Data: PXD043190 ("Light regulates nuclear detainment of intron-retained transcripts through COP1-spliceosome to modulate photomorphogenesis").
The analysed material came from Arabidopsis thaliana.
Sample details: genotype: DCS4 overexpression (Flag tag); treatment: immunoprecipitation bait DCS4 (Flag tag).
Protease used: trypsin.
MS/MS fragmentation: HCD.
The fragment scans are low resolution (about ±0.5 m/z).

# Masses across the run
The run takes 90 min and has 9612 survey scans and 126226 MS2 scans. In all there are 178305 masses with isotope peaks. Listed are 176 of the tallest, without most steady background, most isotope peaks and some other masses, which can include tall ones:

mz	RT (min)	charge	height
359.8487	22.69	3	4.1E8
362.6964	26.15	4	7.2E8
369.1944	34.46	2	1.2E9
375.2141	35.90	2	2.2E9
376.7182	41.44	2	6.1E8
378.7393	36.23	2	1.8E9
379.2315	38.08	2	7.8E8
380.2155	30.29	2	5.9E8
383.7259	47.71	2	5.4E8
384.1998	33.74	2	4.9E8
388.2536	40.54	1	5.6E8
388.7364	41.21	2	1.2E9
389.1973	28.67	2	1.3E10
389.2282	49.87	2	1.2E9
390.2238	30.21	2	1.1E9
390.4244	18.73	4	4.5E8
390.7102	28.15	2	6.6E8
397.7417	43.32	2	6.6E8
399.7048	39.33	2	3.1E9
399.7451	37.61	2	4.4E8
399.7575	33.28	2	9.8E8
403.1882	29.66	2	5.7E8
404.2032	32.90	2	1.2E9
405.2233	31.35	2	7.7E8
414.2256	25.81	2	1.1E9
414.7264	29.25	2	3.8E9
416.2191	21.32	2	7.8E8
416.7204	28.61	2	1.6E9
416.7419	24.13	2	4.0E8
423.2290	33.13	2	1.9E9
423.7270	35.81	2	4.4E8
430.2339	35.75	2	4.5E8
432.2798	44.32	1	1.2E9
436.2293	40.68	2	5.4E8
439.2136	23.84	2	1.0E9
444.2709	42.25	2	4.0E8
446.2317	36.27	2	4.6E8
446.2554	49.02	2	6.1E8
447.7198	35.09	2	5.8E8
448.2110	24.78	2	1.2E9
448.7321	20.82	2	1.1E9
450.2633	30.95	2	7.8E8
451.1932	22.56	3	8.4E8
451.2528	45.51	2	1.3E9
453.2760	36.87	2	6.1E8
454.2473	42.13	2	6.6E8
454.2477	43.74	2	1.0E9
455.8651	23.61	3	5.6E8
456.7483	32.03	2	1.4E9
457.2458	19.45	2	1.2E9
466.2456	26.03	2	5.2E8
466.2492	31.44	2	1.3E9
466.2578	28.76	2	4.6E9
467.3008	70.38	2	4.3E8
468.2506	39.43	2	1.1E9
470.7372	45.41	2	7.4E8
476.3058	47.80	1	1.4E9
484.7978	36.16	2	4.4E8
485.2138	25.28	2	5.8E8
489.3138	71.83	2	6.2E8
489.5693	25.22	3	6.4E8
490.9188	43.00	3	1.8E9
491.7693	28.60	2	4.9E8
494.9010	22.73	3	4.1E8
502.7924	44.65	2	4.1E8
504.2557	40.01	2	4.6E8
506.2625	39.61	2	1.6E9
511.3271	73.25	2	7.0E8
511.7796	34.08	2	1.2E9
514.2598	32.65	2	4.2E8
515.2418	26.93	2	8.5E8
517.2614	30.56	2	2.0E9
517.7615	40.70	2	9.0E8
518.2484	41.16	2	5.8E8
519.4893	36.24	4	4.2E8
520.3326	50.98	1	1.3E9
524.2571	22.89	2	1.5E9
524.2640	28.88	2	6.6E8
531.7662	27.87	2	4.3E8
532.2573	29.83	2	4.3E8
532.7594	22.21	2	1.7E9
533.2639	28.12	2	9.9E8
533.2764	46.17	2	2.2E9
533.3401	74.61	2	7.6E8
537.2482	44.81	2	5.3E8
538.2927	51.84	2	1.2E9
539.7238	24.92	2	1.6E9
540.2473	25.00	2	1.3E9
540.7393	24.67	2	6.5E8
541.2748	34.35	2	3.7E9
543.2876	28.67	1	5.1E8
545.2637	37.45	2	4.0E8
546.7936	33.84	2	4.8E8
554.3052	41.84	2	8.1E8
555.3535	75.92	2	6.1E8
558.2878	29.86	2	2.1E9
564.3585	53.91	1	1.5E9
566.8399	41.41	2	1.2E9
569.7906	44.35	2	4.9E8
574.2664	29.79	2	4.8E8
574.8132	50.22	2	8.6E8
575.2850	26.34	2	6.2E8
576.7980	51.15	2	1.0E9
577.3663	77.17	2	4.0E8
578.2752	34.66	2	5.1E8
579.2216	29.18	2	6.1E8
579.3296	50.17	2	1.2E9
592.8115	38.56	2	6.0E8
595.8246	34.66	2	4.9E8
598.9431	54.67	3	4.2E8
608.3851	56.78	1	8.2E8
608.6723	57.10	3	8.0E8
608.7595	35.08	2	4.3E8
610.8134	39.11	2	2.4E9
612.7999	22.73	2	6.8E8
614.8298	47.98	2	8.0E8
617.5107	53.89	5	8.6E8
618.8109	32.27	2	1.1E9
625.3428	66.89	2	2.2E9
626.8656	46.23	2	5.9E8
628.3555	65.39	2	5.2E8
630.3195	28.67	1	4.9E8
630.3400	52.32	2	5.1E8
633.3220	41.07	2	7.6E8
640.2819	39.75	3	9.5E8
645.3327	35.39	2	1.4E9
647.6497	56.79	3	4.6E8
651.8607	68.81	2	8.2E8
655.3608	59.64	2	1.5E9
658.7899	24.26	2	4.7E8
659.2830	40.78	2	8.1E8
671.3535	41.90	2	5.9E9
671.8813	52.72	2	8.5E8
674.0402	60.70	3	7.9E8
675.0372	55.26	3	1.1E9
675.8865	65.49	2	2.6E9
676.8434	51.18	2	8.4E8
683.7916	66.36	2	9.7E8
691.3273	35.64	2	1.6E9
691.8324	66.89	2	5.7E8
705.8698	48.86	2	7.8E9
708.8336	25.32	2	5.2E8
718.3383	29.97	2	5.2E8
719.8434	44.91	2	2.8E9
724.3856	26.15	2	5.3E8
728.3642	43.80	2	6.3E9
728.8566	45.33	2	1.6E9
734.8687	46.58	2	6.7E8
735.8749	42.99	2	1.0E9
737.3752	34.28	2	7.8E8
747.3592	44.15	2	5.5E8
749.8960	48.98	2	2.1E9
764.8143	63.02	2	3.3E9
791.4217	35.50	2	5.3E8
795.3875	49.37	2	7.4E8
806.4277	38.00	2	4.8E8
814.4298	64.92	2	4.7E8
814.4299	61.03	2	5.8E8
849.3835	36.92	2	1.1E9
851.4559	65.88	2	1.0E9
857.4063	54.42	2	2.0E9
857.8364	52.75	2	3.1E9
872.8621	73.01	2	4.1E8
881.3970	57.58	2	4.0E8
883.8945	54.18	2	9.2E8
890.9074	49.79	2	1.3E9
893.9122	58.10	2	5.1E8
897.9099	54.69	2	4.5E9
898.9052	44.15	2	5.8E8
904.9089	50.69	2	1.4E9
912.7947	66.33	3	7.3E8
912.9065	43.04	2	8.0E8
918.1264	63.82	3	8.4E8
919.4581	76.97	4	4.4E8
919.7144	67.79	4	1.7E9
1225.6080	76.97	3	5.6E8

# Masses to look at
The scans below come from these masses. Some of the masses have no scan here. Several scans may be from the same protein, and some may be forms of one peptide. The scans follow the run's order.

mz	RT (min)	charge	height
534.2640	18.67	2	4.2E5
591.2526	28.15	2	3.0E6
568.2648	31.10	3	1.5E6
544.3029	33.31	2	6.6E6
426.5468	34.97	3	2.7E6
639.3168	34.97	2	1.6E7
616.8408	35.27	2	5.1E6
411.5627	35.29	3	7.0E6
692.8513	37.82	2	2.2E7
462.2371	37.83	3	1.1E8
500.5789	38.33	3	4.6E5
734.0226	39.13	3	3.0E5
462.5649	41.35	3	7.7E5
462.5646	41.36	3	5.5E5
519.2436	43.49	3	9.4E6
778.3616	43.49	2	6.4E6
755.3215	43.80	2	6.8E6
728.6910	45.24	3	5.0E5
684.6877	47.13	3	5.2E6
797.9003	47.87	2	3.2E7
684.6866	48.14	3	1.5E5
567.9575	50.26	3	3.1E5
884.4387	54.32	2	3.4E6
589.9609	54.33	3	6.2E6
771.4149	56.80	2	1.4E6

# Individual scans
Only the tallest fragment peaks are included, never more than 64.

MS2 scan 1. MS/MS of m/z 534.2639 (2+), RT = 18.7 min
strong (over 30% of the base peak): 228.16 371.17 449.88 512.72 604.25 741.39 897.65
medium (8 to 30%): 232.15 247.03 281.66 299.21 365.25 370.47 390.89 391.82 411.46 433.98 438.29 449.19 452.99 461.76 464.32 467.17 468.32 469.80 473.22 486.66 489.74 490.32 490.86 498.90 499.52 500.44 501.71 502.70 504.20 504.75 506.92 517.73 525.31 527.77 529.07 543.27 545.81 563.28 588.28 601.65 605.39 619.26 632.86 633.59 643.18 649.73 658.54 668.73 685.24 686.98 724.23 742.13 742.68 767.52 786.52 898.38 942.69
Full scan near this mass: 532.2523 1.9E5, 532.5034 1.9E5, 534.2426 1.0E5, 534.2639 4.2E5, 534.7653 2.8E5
Matched peaks: 232.15 is y2+, 490.32 is y4+, 604.25 is y5+, 741.39 is y6+, 371.17 is y6++, 897.65 is y8+, 498.90 is y9++, 228.16 is b3+, 464.32 is b5+, 473.22 is y4-NH3+, 299.21 is a4+, 525.31 is parent-H2O++, 605.39 is y5+ iso1
ID: AVGVHNEEGR
Probability correct: 0.99
Source protein: Nitrilase 1 (NIT1, P32961) (or a close relative)

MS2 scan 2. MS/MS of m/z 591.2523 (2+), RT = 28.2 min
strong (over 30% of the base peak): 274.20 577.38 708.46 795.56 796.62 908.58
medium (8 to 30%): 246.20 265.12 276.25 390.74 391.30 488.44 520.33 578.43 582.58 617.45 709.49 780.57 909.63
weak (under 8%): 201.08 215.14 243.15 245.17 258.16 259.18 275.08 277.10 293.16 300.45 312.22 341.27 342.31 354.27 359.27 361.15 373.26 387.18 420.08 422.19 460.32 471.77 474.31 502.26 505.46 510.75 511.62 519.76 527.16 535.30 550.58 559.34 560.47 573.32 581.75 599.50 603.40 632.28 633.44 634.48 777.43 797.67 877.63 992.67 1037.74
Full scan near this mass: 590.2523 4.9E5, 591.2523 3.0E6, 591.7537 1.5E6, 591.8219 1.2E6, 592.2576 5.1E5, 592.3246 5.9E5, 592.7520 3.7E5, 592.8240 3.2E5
Matched peaks: 276.25 is y2+, 391.30 is y3+, 520.33 is y4+, 577.38 is y5+, 708.46 is y6+, 795.56 is y7+, 908.58 is y8+, 274.20 is b3+, 474.31 is b5+, 258.16 is y2-H2O+, 373.26 is y3-H2O+, 502.26 is y4-H2O+, 559.34 is y5-H2O+, 777.43 is y7-H2O+, 246.20 is a3+, 359.27 is a4+, 582.58 is parent-H2O++, 578.43 is y5+ iso1, 709.49 is y6+ iso1, 796.62 is y7+ iso1, 909.63 is y8+ iso1
ID: SGEISMGEDEK
Probability correct: 0.99
Source protein: Phosphoinositide phosphatase SAC4 (SAC4, Q7XZU1)

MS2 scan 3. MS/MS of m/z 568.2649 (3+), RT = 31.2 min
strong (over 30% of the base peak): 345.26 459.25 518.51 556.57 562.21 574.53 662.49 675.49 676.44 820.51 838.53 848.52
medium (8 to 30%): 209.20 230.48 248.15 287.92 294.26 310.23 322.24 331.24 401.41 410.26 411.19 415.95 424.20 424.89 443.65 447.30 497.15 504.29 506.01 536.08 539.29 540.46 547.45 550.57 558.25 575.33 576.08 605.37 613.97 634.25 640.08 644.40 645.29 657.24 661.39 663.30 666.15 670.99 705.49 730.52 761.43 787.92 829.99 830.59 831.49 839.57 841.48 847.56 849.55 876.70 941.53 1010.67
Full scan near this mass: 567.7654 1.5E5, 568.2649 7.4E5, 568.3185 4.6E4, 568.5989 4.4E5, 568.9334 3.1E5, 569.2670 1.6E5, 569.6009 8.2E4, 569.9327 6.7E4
Matched peaks: 248.15 is y2+, 345.26 is y3+, 459.25 is y4+, 574.53 is y5+, 675.49 is y6+, 838.53 is y7+, 556.57 is y9++, 787.92 is y14++, 209.20 is b2-NH3+, 310.23 is b3-NH3+, 447.30 is b4-NH3+, 506.01 is b9-H2O++, 287.92 is y5++ or b6-H2O++, 676.44 is y6+ iso1, 839.57 is y7+ iso1
ID: QPTHAGSWYTDNPTK
Probability correct: 0.99
Source protein: AmmeMemoRadiSam system protein B (At2g25280, Q9SIR5)

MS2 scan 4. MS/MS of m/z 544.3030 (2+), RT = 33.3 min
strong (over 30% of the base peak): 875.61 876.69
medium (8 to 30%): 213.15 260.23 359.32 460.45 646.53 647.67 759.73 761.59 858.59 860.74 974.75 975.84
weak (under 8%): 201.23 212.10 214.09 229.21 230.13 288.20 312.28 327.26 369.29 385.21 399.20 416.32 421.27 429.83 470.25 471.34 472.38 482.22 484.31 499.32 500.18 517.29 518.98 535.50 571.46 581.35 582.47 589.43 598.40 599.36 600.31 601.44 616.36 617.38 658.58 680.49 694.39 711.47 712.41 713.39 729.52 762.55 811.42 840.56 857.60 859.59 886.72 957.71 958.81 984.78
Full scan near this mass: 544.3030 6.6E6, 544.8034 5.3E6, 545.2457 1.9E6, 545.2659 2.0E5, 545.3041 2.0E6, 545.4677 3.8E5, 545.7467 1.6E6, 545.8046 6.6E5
Matched peaks: 260.23 is y2+, 359.32 is y3+, 460.45 is y4+, 646.53 is y6+, 761.59 is y7+, 875.61 is y8+, 974.75 is y9+, 213.15 is b2+, 327.26 is b3+, 499.32 is b5+, 729.52 is b7+, 571.46 is y5-H2O+, 857.60 is y8-H2O+, 858.59 is y8-NH3+, 957.71 is y9-NH3+, 711.47 is b7-H2O+, 712.41 is b7-NH3+, 647.67 is y6+ iso1, 762.55 is y7+ iso1, 859.59 is y8-NH3+ iso1, 876.69 is y8+ iso1, 958.81 is y9-NH3+ iso1, 975.84 is y9+ iso1
ID: IVNDGETVLK
Probability correct: 0.99
Source protein: Chaperonin 60 subunit beta 4, chloroplastic (CPN60B4, Q9C667)

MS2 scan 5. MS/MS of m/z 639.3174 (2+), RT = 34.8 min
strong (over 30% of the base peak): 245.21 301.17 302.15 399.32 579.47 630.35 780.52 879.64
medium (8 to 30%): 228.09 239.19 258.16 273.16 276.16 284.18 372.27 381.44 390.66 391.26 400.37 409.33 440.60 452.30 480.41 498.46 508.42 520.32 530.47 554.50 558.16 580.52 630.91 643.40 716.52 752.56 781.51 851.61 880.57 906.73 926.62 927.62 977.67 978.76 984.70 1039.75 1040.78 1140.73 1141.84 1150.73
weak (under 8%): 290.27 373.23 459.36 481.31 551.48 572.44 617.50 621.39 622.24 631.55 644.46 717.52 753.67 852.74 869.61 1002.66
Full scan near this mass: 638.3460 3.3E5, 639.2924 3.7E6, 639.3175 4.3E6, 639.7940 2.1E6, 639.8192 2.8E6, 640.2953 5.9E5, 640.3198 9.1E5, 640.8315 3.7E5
Matched peaks: 245.21 is y2+, 399.32 is y4+, 498.46 is y5+, 977.67 is y10+, 558.16 is y11++, 301.17 is b2+, 372.27 is b3+, 459.36 is b4+, 530.47 is b5+, 643.40 is b6+, 780.52 is b7+, 879.64 is b8+, 617.50 is y6-H2O+, 273.16 is a2+, 284.18 is y3-H2O+ or b2-NH3+, 630.35 is parent-H2O++, 400.37 is y4+ iso1, 644.46 is b6+ iso1, 781.51 is b7+ iso1, 880.57 is b8+ iso1, 978.76 is y10+ iso1
ID: YHASAIHVPGPE
Probability correct: 0.99
Source protein: Nitrilase 1 (NIT1, P32961)

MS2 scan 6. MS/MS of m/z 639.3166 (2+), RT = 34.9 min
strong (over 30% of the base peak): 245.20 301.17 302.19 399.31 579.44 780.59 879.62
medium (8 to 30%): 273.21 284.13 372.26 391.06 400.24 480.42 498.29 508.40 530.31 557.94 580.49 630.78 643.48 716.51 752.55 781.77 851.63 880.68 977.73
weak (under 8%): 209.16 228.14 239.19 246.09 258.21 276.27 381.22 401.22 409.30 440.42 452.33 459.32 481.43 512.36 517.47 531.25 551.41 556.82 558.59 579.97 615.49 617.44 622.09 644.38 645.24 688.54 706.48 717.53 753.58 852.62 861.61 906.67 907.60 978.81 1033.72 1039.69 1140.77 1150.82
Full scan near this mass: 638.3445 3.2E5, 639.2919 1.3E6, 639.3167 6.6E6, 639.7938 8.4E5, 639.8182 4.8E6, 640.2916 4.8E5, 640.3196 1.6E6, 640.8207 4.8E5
The same precursor as scan 5 and at about the same time. The peaks in common include that scan's b6+, b7+, b8+, y2+, y4+, y5+, y10+ and y11++.
Matched peaks: 245.20 is y2+, 399.31 is y4+, 498.29 is y5+, 906.67 is y9+, 977.73 is y10+, 557.94 is y11++, 301.17 is b2+, 372.26 is b3+, 459.32 is b4+, 530.31 is b5+, 643.48 is b6+, 780.59 is b7+, 391.06 is b7++, 879.62 is b8+, 1033.72 is b10+, 381.22 is y4-H2O+, 617.44 is y6-H2O+, 512.36 is b5-H2O+, 861.61 is b8-H2O+, 273.21 is a2+, 615.49 is a6+, 752.55 is a7+, 851.63 is a8+, 284.13 is y3-H2O+ or b2-NH3+, 480.42 is y5-H2O+ or y10-H2O++, 400.24 is y4+ iso1, 531.25 is b5+ iso1, 644.38 is b6+ iso1, 781.77 is b7+ iso1, 880.68 is b8+ iso1, 907.60 is y9+ iso1, 978.81 is y10+ iso1
ID: YHASAIHVPGPE
Probability correct: 0.99
Source protein: Nitrilase 1 (NIT1, P32961)

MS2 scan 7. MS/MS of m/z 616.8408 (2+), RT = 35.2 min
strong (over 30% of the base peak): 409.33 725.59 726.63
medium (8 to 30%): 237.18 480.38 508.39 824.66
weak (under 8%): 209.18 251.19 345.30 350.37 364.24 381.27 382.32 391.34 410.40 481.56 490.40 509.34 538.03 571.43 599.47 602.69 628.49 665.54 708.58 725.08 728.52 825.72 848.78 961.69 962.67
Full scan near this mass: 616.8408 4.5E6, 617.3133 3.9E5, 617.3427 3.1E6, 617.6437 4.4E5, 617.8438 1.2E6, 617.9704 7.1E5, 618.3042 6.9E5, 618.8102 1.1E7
Matched peaks: 345.30 is y3+, 571.43 is y5+, 628.49 is y6+, 725.59 is y7+, 824.66 is y8+, 961.69 is y9+, 409.33 is b4+, 508.39 is b5+, 708.58 is y7-NH3+, 391.34 is b4-H2O+, 490.40 is b5-H2O+, 381.27 is a4+, 480.38 is a5+, 410.40 is b4+ iso1, 509.34 is b5+ iso1, 726.63 is y7+ iso1, 825.72 is y8+ iso1, 962.67 is y9+ iso1
ID: SAIHVPGPEVAR
Probability correct: 0.99
Source protein: Nitrilase 1 (NIT1, P32961)

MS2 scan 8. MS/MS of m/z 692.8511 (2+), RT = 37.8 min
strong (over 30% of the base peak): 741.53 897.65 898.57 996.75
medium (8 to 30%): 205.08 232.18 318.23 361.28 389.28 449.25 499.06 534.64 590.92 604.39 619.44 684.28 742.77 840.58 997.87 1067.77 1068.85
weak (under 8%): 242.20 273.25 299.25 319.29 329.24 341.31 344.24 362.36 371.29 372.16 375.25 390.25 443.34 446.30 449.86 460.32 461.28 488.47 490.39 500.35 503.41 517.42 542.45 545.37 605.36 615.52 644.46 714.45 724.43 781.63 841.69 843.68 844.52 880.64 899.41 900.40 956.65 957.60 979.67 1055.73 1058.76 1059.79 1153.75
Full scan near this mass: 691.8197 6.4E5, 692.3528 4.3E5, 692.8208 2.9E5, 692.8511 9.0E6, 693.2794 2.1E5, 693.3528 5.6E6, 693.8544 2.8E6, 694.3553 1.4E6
Relative to scan 1, the neutral mass is about 317.17 Da heavier. Shared peaks include scan 1's y2+, y4+, y5+, y6+, y8+ and y9++. Shifted by that mass: that scan's b3+ to 545.37 (b6+ here), b5+ to 781.63 (b8+ here).
Matched peaks: 232.18 is y2+, 361.28 is y3+, 490.39 is y4+, 604.39 is y5+, 741.53 is y6+, 840.58 is y7+, 897.65 is y8+, 449.25 is y8++, 996.75 is y9+, 499.06 is y9++, 1067.77 is y10+, 534.64 is y10++, 590.92 is y11++, 619.44 is y12++, 205.08 is b2+, 318.23 is b3+, 389.28 is b4+, 488.47 is b5+, 545.37 is b6+, 644.46 is b7+, 781.63 is b8+, 1153.75 is b11+, 344.24 is y3-NH3+, 724.43 is y6-NH3+, 460.32 is a5+, 517.42 is a6+, 684.28 is parent-H2O++, 362.36 is y3+ iso1, 390.25 is b4+ iso1, 605.36 is y5+ iso1, 841.69 is y7+ iso1, 898.57 is y8+ iso1, 997.87 is y9+ iso1, 1068.85 is y10+ iso1
ID: FGLAVGVHNEEGR
Probability correct: 0.99
Source protein: Nitrilase 1 (NIT1, P32961) (or a close relative)

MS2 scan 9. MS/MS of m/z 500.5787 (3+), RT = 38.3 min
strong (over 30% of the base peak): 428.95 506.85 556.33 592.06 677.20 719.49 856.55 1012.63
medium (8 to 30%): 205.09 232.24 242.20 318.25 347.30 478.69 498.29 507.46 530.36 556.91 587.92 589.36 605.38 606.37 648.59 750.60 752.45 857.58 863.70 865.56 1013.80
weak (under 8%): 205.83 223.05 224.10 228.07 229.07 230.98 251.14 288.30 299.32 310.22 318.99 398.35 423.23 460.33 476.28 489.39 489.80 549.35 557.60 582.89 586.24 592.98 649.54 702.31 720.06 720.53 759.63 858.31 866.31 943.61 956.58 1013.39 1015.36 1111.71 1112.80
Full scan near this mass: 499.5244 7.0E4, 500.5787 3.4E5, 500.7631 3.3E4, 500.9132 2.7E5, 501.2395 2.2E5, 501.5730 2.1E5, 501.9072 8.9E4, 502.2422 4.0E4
Against scan 8, this peptide measures about 115.03 Da heavier. Shared peaks include scan 8's b2+ and b3+. Shifted by that mass: that scan's y2+ to 347.30 (y3+ here), y3+ to 476.28 (y4+ here), y4+ to 605.38 (y5+ here), y5+ to 719.49 (y6+ here), y6+ to 856.55 (y7+ here).
Matched peaks: 347.30 is y3+, 476.28 is y4+, 605.38 is y5+, 719.49 is y6+, 856.55 is y7+, 428.95 is y7++, 478.69 is y8++, 1012.63 is y9+, 506.85 is y9++, 1111.71 is y10+, 556.33 is y10++, 592.06 is y11++, 648.59 is y12++, 677.20 is y13++, 205.09 is b2+, 318.25 is b3+, 857.58 is y7+ iso1, 1112.80 is y10+ iso1
ID: FGLAVGVHNEEGRD
Probability correct: 0.99
Source protein: Nitrilase 1 (NIT1, P32961) (or a close relative)

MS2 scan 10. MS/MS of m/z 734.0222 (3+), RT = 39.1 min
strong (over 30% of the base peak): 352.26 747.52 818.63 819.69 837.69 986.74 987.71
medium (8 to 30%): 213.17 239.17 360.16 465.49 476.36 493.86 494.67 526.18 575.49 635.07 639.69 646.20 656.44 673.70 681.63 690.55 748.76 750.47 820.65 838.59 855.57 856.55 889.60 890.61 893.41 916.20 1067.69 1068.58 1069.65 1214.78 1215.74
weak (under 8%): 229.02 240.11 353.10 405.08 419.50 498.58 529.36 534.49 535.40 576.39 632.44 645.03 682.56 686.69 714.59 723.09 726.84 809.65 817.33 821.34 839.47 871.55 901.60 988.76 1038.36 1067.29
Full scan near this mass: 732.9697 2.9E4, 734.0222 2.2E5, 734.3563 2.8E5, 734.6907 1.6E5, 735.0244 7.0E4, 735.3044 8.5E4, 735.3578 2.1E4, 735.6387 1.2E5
Matched peaks: 476.36 is y4+, 575.49 is y5+, 690.55 is y6+, 747.52 is y7+, 818.63 is y8+, 889.60 is y9+, 986.74 is y10+, 493.86 is y10++, 673.70 is y13++, 239.17 is b2+, 352.26 is b3+, 465.49 is b4+, 681.63 is b6+, 855.57 is b8+, 1067.69 is b10+, 1214.78 is b11+, 656.44 is b12++, 871.55 is y9-H2O+, 916.20 is y18-H2O++, 750.47 is b7-H2O+, 837.69 is b8-H2O+, 353.10 is b3+ iso1, 576.39 is y5+ iso1, 838.59 is b8-H2O+ iso1, 987.71 is y10+ iso1, 1068.58 is b10+ iso1
ID: THIISESSPDM[+15.9949]PAAGDVTLSR
Probability correct: 0.99
Source protein: Phosphoinositide phosphatase SAC4 (SAC4, Q7XZU1)

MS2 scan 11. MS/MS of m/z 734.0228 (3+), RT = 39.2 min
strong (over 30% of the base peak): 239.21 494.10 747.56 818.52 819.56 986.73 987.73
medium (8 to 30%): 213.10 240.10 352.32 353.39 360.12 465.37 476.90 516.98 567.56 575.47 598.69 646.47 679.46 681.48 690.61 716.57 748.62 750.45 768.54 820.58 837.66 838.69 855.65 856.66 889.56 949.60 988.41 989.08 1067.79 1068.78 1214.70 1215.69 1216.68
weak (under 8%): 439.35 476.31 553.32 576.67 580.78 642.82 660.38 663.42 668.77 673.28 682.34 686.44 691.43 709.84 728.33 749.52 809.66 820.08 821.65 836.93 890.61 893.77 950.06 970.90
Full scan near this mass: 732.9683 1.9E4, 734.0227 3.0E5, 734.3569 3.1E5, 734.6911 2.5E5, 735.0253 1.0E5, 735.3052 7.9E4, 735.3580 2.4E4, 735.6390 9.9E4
Same precursor as scan 10 and at about the same time. The peaks in common include scan 10's y4+, y5+, y6+, y7+, y8+, y9+, y10+ and y10++.
Matched peaks: 476.31 is y4+, 575.47 is y5+, 690.61 is y6+, 747.56 is y7+, 818.52 is y8+, 889.56 is y9+, 986.73 is y10+, 494.10 is y10++, 567.56 is y11++, 239.21 is b2+, 352.32 is b3+, 465.37 is b4+, 681.48 is b6+, 768.54 is b7+, 855.65 is b8+, 476.90 is b9++, 1214.70 is b11+, 663.42 is b6-H2O+, 750.45 is b7-H2O+, 728.33 is parent-H2O+++, 748.62 is y7+ iso1, 856.66 is b8+ iso1, 890.61 is y9+ iso1, 987.73 is y10+ iso1
ID: THIISESSPDM[+15.9949]PAAGDVTLSR
Probability correct: 0.99
Source protein: Phosphoinositide phosphatase SAC4 (SAC4, Q7XZU1)

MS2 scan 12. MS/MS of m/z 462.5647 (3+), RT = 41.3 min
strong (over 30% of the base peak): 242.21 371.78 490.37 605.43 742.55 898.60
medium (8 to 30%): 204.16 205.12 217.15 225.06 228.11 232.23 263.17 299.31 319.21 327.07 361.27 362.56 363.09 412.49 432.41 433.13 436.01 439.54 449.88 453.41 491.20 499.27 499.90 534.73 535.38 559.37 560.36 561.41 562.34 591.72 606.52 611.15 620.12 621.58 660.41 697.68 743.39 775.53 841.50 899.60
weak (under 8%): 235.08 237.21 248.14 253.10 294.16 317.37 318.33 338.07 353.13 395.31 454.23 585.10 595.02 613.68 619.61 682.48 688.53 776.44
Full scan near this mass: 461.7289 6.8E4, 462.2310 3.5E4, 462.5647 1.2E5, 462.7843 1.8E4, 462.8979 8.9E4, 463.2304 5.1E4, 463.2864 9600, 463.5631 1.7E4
Relative to scan 8, this peptide measures about 0.98 Da heavier. Shared peaks include scan 8's b2+, b3+, y2+, y3+, y4+ and y9++.
Matched peaks: 232.23 is y2+, 361.27 is y3+, 490.37 is y4+, 605.43 is y5+, 742.55 is y6+, 371.78 is y6++, 841.50 is y7+, 898.60 is y8+, 449.88 is y8++, 499.27 is y9++, 591.72 is y11++, 620.12 is y12++, 205.12 is b2+, 318.33 is b3+, 491.20 is y4+ iso1, 743.39 is y6+ iso1, 899.60 is y8+ iso1
ID: FGLAVGVHN[+0.9840]EEGR
Probability correct: 0.95
Source protein: Nitrilase 1 (NIT1, P32961) (or a close relative)

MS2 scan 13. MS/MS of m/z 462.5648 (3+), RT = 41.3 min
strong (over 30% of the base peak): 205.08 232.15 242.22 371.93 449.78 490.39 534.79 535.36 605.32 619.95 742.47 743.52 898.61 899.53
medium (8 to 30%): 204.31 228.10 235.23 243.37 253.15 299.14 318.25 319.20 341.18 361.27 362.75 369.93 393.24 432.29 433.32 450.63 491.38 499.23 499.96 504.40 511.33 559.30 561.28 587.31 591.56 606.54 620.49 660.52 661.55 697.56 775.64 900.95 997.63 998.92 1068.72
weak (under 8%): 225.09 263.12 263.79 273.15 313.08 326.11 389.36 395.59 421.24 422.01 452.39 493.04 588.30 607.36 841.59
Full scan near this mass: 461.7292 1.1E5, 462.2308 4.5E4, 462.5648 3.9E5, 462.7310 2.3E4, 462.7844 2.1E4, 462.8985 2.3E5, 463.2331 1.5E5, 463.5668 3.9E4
Same precursor as scan 12 and at about the same time. The peaks in common include scan 12's y6+, y6++, y7+, y8+, y8++, y9++, y11++ and y12++.
Matched peaks: 232.15 is y2+, 361.27 is y3+, 490.39 is y4+, 605.32 is y5+, 742.47 is y6+, 371.93 is y6++, 841.59 is y7+, 421.24 is y7++, 898.61 is y8+, 449.78 is y8++, 997.63 is y9+, 499.23 is y9++, 1068.72 is y10+, 534.79 is y10++, 591.56 is y11++, 619.95 is y12++, 205.08 is b2+, 318.25 is b3+, 389.36 is b4+, 587.31 is y5-H2O+, 504.40 is b10-H2O++, 491.38 is y4+ iso1, 743.52 is y6+ iso1, 899.53 is y8+ iso1
ID: FGLAVGVHN[+0.9840]EEGR
Probability correct: 0.98
Source protein: Nitrilase 1 (NIT1, P32961) (or a close relative)

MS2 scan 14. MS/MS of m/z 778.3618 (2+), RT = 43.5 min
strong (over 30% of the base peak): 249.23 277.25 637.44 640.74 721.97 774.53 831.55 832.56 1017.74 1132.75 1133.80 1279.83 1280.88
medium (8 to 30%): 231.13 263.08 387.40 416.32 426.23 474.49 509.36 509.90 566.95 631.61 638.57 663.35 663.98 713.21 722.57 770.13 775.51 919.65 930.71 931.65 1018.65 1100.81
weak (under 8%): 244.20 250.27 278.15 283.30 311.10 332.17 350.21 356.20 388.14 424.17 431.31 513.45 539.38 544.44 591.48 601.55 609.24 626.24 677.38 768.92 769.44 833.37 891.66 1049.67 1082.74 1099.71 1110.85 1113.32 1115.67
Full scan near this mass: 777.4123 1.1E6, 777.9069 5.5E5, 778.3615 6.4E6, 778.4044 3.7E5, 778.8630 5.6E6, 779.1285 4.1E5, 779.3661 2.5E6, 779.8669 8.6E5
Matched peaks: 231.13 is y2+, 387.40 is y3+, 474.49 is y4+, 637.44 is y5+, 774.53 is y6+, 388.14 is y6++, 831.55 is y7+, 416.32 is y7++, 930.71 is y8+, 1017.74 is y9+, 509.36 is y9++, 1132.75 is y10+, 566.95 is y10++, 1279.83 is y11+, 640.74 is y11++, 721.97 is y12++, 277.25 is b2+, 539.38 is b4+, 919.65 is b8+, 1082.74 is b9+, 1115.67 is y10-NH3+, 631.61 is y11-H2O++, 713.21 is y12-H2O++, 249.23 is a2+, 891.66 is a8+, 638.57 is y5+ iso1, 775.51 is y6+ iso1, 832.56 is y7+ iso1, 931.65 is y8+ iso1, 1018.65 is y9+ iso1, 1133.80 is y10+ iso1, 1280.88 is y11+ iso1
ID: LYFDSVGHYSRPD
Probability correct: 0.99
Source protein: Nitrilase 1 (NIT1, P32961) (or a close relative)

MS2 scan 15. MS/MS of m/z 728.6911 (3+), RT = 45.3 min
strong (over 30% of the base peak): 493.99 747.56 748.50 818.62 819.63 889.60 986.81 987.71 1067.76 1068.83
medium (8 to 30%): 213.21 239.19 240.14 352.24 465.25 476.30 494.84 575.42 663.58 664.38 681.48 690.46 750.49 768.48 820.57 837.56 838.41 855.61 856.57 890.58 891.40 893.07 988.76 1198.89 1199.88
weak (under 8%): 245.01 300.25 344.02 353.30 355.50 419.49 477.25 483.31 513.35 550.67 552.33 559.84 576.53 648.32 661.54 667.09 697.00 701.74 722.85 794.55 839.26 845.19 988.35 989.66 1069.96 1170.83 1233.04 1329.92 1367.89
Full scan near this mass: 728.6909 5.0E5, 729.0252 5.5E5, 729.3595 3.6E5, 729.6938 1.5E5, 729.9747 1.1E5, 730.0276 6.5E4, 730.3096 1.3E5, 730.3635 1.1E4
Against scan 10, the neutral mass is about 15.99 Da lighter. The peaks in common include that scan's y4+, y5+, y6+, y7+, y8+, y9+, y10+ and y10++. Moved by the same mass, divided by the ion's charge: that scan's b11+ to 1198.89, b12++ to 648.32.
Matched peaks: 476.30 is y4+, 575.42 is y5+, 690.46 is y6+, 747.56 is y7+, 818.62 is y8+, 889.60 is y9+, 986.81 is y10+, 493.99 is y10++, 1329.92 is y13+, 239.19 is b2+, 352.24 is b3+, 465.25 is b4+, 552.33 is b5+, 681.48 is b6+, 768.48 is b7+, 855.61 is b8+, 1067.76 is b10+, 1198.89 is b11+, 648.32 is b12++, 663.58 is b6-H2O+, 750.49 is b7-H2O+, 837.56 is b8-H2O+, 722.85 is parent-H2O+++, 353.30 is b3+ iso1, 477.25 is y4+ iso1, 576.53 is y5+ iso1, 748.50 is y7+ iso1, 838.41 is b8-H2O+ iso1, 890.58 is y9+ iso1, 987.71 is y10+ iso1
ID: THIISESSPDMPAAGDVTLSR
Probability correct: 0.99
Source protein: Phosphoinositide phosphatase SAC4 (SAC4, Q7XZU1)

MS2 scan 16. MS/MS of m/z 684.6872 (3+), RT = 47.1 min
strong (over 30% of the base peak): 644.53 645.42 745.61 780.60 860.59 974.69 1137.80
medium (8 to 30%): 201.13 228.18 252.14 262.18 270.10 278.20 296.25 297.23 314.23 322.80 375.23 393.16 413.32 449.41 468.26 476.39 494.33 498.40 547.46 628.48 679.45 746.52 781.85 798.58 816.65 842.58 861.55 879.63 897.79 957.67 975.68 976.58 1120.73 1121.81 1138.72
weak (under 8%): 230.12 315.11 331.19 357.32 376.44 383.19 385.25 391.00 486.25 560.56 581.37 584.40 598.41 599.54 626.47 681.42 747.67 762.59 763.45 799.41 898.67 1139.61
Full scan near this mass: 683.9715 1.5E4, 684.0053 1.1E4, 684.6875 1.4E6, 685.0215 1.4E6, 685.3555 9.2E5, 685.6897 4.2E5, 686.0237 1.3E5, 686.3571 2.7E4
Matched peaks: 262.18 is y2+, 375.23 is y3+, 476.39 is y4+, 547.46 is y5+, 644.53 is y6+, 322.80 is y6++, 745.61 is y7+, 860.59 is y8+, 974.69 is y9+, 1137.80 is y10+, 201.13 is b2+, 314.23 is b3+, 413.32 is b4+, 628.48 is b6+, 816.65 is b8+, 357.32 is y3-H2O+, 626.47 is y6-H2O+, 842.58 is y8-H2O+, 560.56 is y10-H2O++, 296.25 is b3-H2O+, 798.58 is b8-H2O+, 449.41 is b9-H2O++, 645.42 is y6+ iso1, 746.52 is y7+ iso1, 799.41 is b8-H2O+ iso1, 861.55 is y8+ iso1, 975.68 is y9+ iso1, 1138.72 is y10+ iso1
ID: VTIVQSSTVYNDTPATLDK
Probability correct: 0.65
Other possibilities: VTIVQSSTVYNDTPATIDK (confidence 0.30)
The sequence fits with Ile and with Leu.
Source protein: Nitrilase 1 (NIT1, P32961) (or a close relative)

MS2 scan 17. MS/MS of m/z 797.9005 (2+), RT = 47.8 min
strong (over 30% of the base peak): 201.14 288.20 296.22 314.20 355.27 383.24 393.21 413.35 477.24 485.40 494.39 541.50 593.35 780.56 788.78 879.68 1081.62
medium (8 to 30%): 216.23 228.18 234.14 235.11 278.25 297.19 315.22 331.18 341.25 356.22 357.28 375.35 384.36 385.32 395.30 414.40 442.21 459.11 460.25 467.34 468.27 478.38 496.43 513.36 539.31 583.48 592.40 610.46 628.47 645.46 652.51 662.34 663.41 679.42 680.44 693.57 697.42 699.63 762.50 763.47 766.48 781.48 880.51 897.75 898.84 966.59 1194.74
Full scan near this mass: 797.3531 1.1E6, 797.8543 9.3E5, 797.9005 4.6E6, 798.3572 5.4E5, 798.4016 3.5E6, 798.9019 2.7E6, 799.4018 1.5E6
Matched peaks: 288.20 is y3+, 680.44 is y6+, 201.14 is b2+, 314.20 is b3+, 413.35 is b4+, 541.50 is b5+, 628.47 is b6+, 662.34 is y6-H2O+, 296.22 is b3-H2O+, 395.30 is b4-H2O+, 610.46 is b6-H2O+, 697.42 is b7-H2O+, 385.32 is a4+, 513.36 is a5+, 788.78 is parent-H2O++
ID: VTIVQSSTVYNDTPA
Probability correct: 0.99
Source protein: Nitrilase 1 (NIT1, P32961) (or a close relative)

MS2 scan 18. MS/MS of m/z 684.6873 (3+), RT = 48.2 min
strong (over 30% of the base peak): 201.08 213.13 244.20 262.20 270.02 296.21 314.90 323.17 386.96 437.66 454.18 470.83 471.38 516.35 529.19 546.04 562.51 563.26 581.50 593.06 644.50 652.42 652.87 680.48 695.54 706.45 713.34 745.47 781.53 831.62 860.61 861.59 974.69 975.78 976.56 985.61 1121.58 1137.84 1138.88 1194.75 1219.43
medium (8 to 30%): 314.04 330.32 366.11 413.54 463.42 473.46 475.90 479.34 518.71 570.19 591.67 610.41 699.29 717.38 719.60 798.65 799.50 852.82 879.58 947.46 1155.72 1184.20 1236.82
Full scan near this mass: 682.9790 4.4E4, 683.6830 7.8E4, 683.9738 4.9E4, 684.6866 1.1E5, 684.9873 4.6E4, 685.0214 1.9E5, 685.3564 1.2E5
Against scan 17, this peptide measures about 457.25 Da heavier. Recurring here: that scan's b2+ and b4+. Shifted by that mass: scan 17's y3+ to 745.47 (y7+ here), y6+ to 1137.84 (y10+ here).
Matched peaks: 262.20 is y2+, 644.50 is y6+, 745.47 is y7+, 860.61 is y8+, 974.69 is y9+, 1137.84 is y10+, 1236.82 is y11+, 713.34 is y13++, 201.08 is b2+, 413.54 is b4+, 798.65 is b8-H2O+, 1138.88 is y10+ iso1
ID: VTIVQSSTVYNDTPATIDK
Probability correct: 0.75
Other possibilities: VTIVQSSTVYNDTPATLDK (confidence 0.20)
The sequence fits with Ile and with Leu.
Source protein: Nitrilase 1 (NIT1, P32961) (or a close relative)

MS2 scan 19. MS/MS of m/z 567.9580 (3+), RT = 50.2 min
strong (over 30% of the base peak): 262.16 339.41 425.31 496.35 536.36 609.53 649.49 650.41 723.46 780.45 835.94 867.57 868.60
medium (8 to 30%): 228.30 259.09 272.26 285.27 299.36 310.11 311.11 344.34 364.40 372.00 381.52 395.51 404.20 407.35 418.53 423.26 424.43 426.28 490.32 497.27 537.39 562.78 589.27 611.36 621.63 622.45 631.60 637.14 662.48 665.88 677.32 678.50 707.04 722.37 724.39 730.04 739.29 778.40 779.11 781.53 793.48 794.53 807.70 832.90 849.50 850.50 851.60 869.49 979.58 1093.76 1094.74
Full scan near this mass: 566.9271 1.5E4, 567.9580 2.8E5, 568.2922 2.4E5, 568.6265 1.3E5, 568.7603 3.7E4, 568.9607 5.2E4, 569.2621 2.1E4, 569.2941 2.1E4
Matched peaks: 262.16 is y2+, 425.31 is y3+, 496.35 is y4+, 609.53 is y5+, 723.46 is y6+, 780.45 is y7+, 867.57 is y8+, 364.40 is b3+, 536.36 is b5+, 649.49 is b6+, 418.53 is b7++, 979.58 is b9+, 490.32 is b9++, 1093.76 is b10+, 778.40 is b14++, 407.35 is y3-H2O+, 850.50 is y8-NH3+, 426.28 is y3+ iso1, 497.27 is y4+ iso1, 537.39 is b5+ iso1, 650.41 is b6+ iso1, 724.39 is y6+ iso1, 781.53 is y7+ iso1, 851.60 is y8-NH3+ iso1, 868.60 is y8+ iso1, 1094.74 is b10+ iso1
ID: LLHGDLWSGNIAYDK
Probability correct: 0.99
Source protein: Protein-ribulosamine 3-kinase, chloroplastic (At3g61080, Q9LEW8)

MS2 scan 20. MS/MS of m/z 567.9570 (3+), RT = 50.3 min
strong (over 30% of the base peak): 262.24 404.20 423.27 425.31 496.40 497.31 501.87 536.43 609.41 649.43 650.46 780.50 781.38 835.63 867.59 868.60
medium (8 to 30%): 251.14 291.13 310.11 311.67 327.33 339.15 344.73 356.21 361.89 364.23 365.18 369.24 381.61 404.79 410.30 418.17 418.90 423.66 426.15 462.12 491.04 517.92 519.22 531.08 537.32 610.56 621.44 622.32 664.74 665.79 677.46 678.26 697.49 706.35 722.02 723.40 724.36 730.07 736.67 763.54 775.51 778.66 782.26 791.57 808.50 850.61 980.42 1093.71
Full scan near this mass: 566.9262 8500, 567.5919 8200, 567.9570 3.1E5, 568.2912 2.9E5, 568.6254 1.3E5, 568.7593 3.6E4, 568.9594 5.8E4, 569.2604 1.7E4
The same precursor as scan 19 and at about the same time. Recurring here: that scan's b14++, y2+, y3+, y4+, y5+, y6+, y7+ and y8+.
Matched peaks: 262.24 is y2+, 425.31 is y3+, 496.40 is y4+, 609.41 is y5+, 723.40 is y6+, 780.50 is y7+, 867.59 is y8+, 536.43 is b5+, 649.43 is b6+, 835.63 is b7+, 462.12 is b8++, 1093.71 is b10+, 778.66 is b14++, 621.44 is a6+, 537.32 is b5+ iso1, 610.56 is y5+ iso1, 650.46 is b6+ iso1, 781.38 is y7+ iso1
ID: LLHGDLWSGNIAYDK
Probability correct: 0.99
Source protein: Protein-ribulosamine 3-kinase, chloroplastic (At3g61080, Q9LEW8)

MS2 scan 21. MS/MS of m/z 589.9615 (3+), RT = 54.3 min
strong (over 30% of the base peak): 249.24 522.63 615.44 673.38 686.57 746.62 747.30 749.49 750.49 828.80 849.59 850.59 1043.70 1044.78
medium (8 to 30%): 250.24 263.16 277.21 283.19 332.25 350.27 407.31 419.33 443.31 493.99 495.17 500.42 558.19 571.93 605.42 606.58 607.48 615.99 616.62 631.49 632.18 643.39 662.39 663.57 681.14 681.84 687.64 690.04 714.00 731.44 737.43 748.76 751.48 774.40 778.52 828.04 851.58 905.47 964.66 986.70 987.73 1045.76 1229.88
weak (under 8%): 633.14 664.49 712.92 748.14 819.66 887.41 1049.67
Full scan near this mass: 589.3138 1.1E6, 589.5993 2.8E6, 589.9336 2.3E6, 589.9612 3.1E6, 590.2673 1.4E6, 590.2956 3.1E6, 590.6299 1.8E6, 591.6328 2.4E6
Against scan 14, this peptide measures about 212.15 Da heavier. Shared peaks include that scan's b2+. Shifted by that mass, divided by the ion's charge: that scan's y2+ to 443.31 (y4+ here), y4+ to 686.57 (y6+ here), y5+ to 849.59 (y7+ here), y6+ to 986.70 (y8+ here), y6++ to 493.99 (y8++ here).
Matched peaks: 443.31 is y4+, 686.57 is y6+, 849.59 is y7+, 986.70 is y8+, 493.99 is y8++, 1043.70 is y9+, 522.63 is y9++, 571.93 is y10++, 1229.88 is y11+, 615.44 is y11++, 746.62 is y13++, 828.04 is y14++, 277.21 is b2+, 249.24 is a2+, 687.64 is y6+ iso1, 850.59 is y7+ iso1, 987.73 is y8+ iso1, 1044.78 is y9+ iso1
ID: LYFDSVGHYSRPDVL
Probability correct: 0.99
Source protein: Nitrilase 1 (NIT1, P32961) (or a close relative)

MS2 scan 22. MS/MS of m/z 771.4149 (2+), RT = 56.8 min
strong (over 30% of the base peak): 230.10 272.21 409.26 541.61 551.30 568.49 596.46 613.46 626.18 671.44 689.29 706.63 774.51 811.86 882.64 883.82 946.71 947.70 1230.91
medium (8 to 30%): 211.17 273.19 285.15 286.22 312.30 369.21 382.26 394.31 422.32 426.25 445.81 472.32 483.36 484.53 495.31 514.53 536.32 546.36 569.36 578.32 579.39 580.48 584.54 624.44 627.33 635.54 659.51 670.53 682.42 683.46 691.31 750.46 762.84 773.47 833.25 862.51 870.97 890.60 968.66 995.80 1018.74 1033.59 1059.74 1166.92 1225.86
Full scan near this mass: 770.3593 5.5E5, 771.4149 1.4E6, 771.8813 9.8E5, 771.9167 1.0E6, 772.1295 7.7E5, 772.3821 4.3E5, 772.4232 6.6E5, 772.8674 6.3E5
Matched peaks: 536.32 is y4+, 635.54 is y5+, 750.46 is y6+, 946.71 is y8+, 1059.74 is y9+, 1230.91 is y11+, 312.30 is b3+, 369.21 is b4+, 483.36 is b5+, 596.46 is b6+, 579.39 is b6-NH3+, 890.60 is b9-NH3+, 568.49 is a6+, 762.84 is parent-H2O++, 947.70 is y8+ iso1
ID: TPIGNLPVDVEM[+15.9949]IK
Probability correct: 0.99
Source protein: AmmeMemoRadiSam system protein B (At2g25280, Q9SIR5)

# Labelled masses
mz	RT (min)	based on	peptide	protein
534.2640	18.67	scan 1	AVGVHNEEGR	NIT1 (or a close relative)
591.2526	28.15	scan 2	SGEISMGEDEK	SAC4
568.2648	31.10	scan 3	QPTHAGSWYTDNPTK	AmmeMemoRadiSam system protein B (Q9SIR5)
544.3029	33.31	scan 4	IVNDGETVLK	CPN60B4
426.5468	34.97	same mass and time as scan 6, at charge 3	YHASAIHVPGPE	NIT1
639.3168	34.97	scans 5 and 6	YHASAIHVPGPE	NIT1
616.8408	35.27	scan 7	SAIHVPGPEVAR	NIT1
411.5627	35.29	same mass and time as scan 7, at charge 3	SAIHVPGPEVAR	NIT1
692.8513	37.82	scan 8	FGLAVGVHNEEGR	NIT1 (or a close relative)
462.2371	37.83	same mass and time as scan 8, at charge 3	FGLAVGVHNEEGR	NIT1 (or a close relative)
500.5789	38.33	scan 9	FGLAVGVHNEEGRD	NIT1 (or a close relative)
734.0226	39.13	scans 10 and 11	THIISESSPDM[+15.9949]PAAGDVTLSR	SAC4
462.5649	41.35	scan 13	FGLAVGVHN[+0.9840]EEGR	NIT1 (or a close relative)
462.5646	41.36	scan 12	FGLAVGVHN[+0.9840]EEGR	NIT1 (or a close relative)
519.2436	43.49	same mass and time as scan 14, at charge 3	LYFDSVGHYSRPD	NIT1 (or a close relative)
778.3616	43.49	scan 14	LYFDSVGHYSRPD	NIT1 (or a close relative)
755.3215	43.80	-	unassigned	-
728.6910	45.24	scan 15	THIISESSPDMPAAGDVTLSR	SAC4
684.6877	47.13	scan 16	VTIVQSSTVYNDTPATLDK (I or L uncertain)	NIT1 (or a close relative)
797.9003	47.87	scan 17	VTIVQSSTVYNDTPA	NIT1 (or a close relative)
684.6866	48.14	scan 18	VTIVQSSTVYNDTPATIDK (I or L uncertain)	NIT1 (or a close relative)
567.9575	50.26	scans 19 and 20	LLHGDLWSGNIAYDK	At3g61080
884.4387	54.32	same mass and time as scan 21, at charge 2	LYFDSVGHYSRPDVL	NIT1 (or a close relative)
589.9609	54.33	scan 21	LYFDSVGHYSRPDVL	NIT1 (or a close relative)
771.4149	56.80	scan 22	TPIGNLPVDVEM[+15.9949]IK	AmmeMemoRadiSam system protein B (Q9SIR5)

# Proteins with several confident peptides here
- Scans 1, 5, 6, 7, 8, 9, 12, 13, 14, 16, 17, 18 and 21: 10 peptides of Nitrilase 1 (NIT1, P32961). These scans cover residues 27-45, 77-90, 95-109 and 305-319 of its 346 residues. 8 of the peptides could also come from a close relative.
- Scans 2, 10, 11 and 15: 2 peptides of Phosphoinositide phosphatase SAC4 (SAC4, Q7XZU1). These scans cover residues 625-635 and 679-699 of its 831 residues.
- Scans 3 and 22: 2 peptides of AmmeMemoRadiSam system protein B (At2g25280, Q9SIR5). These scans cover residues 6-20 and 96-109 of its 291 residues.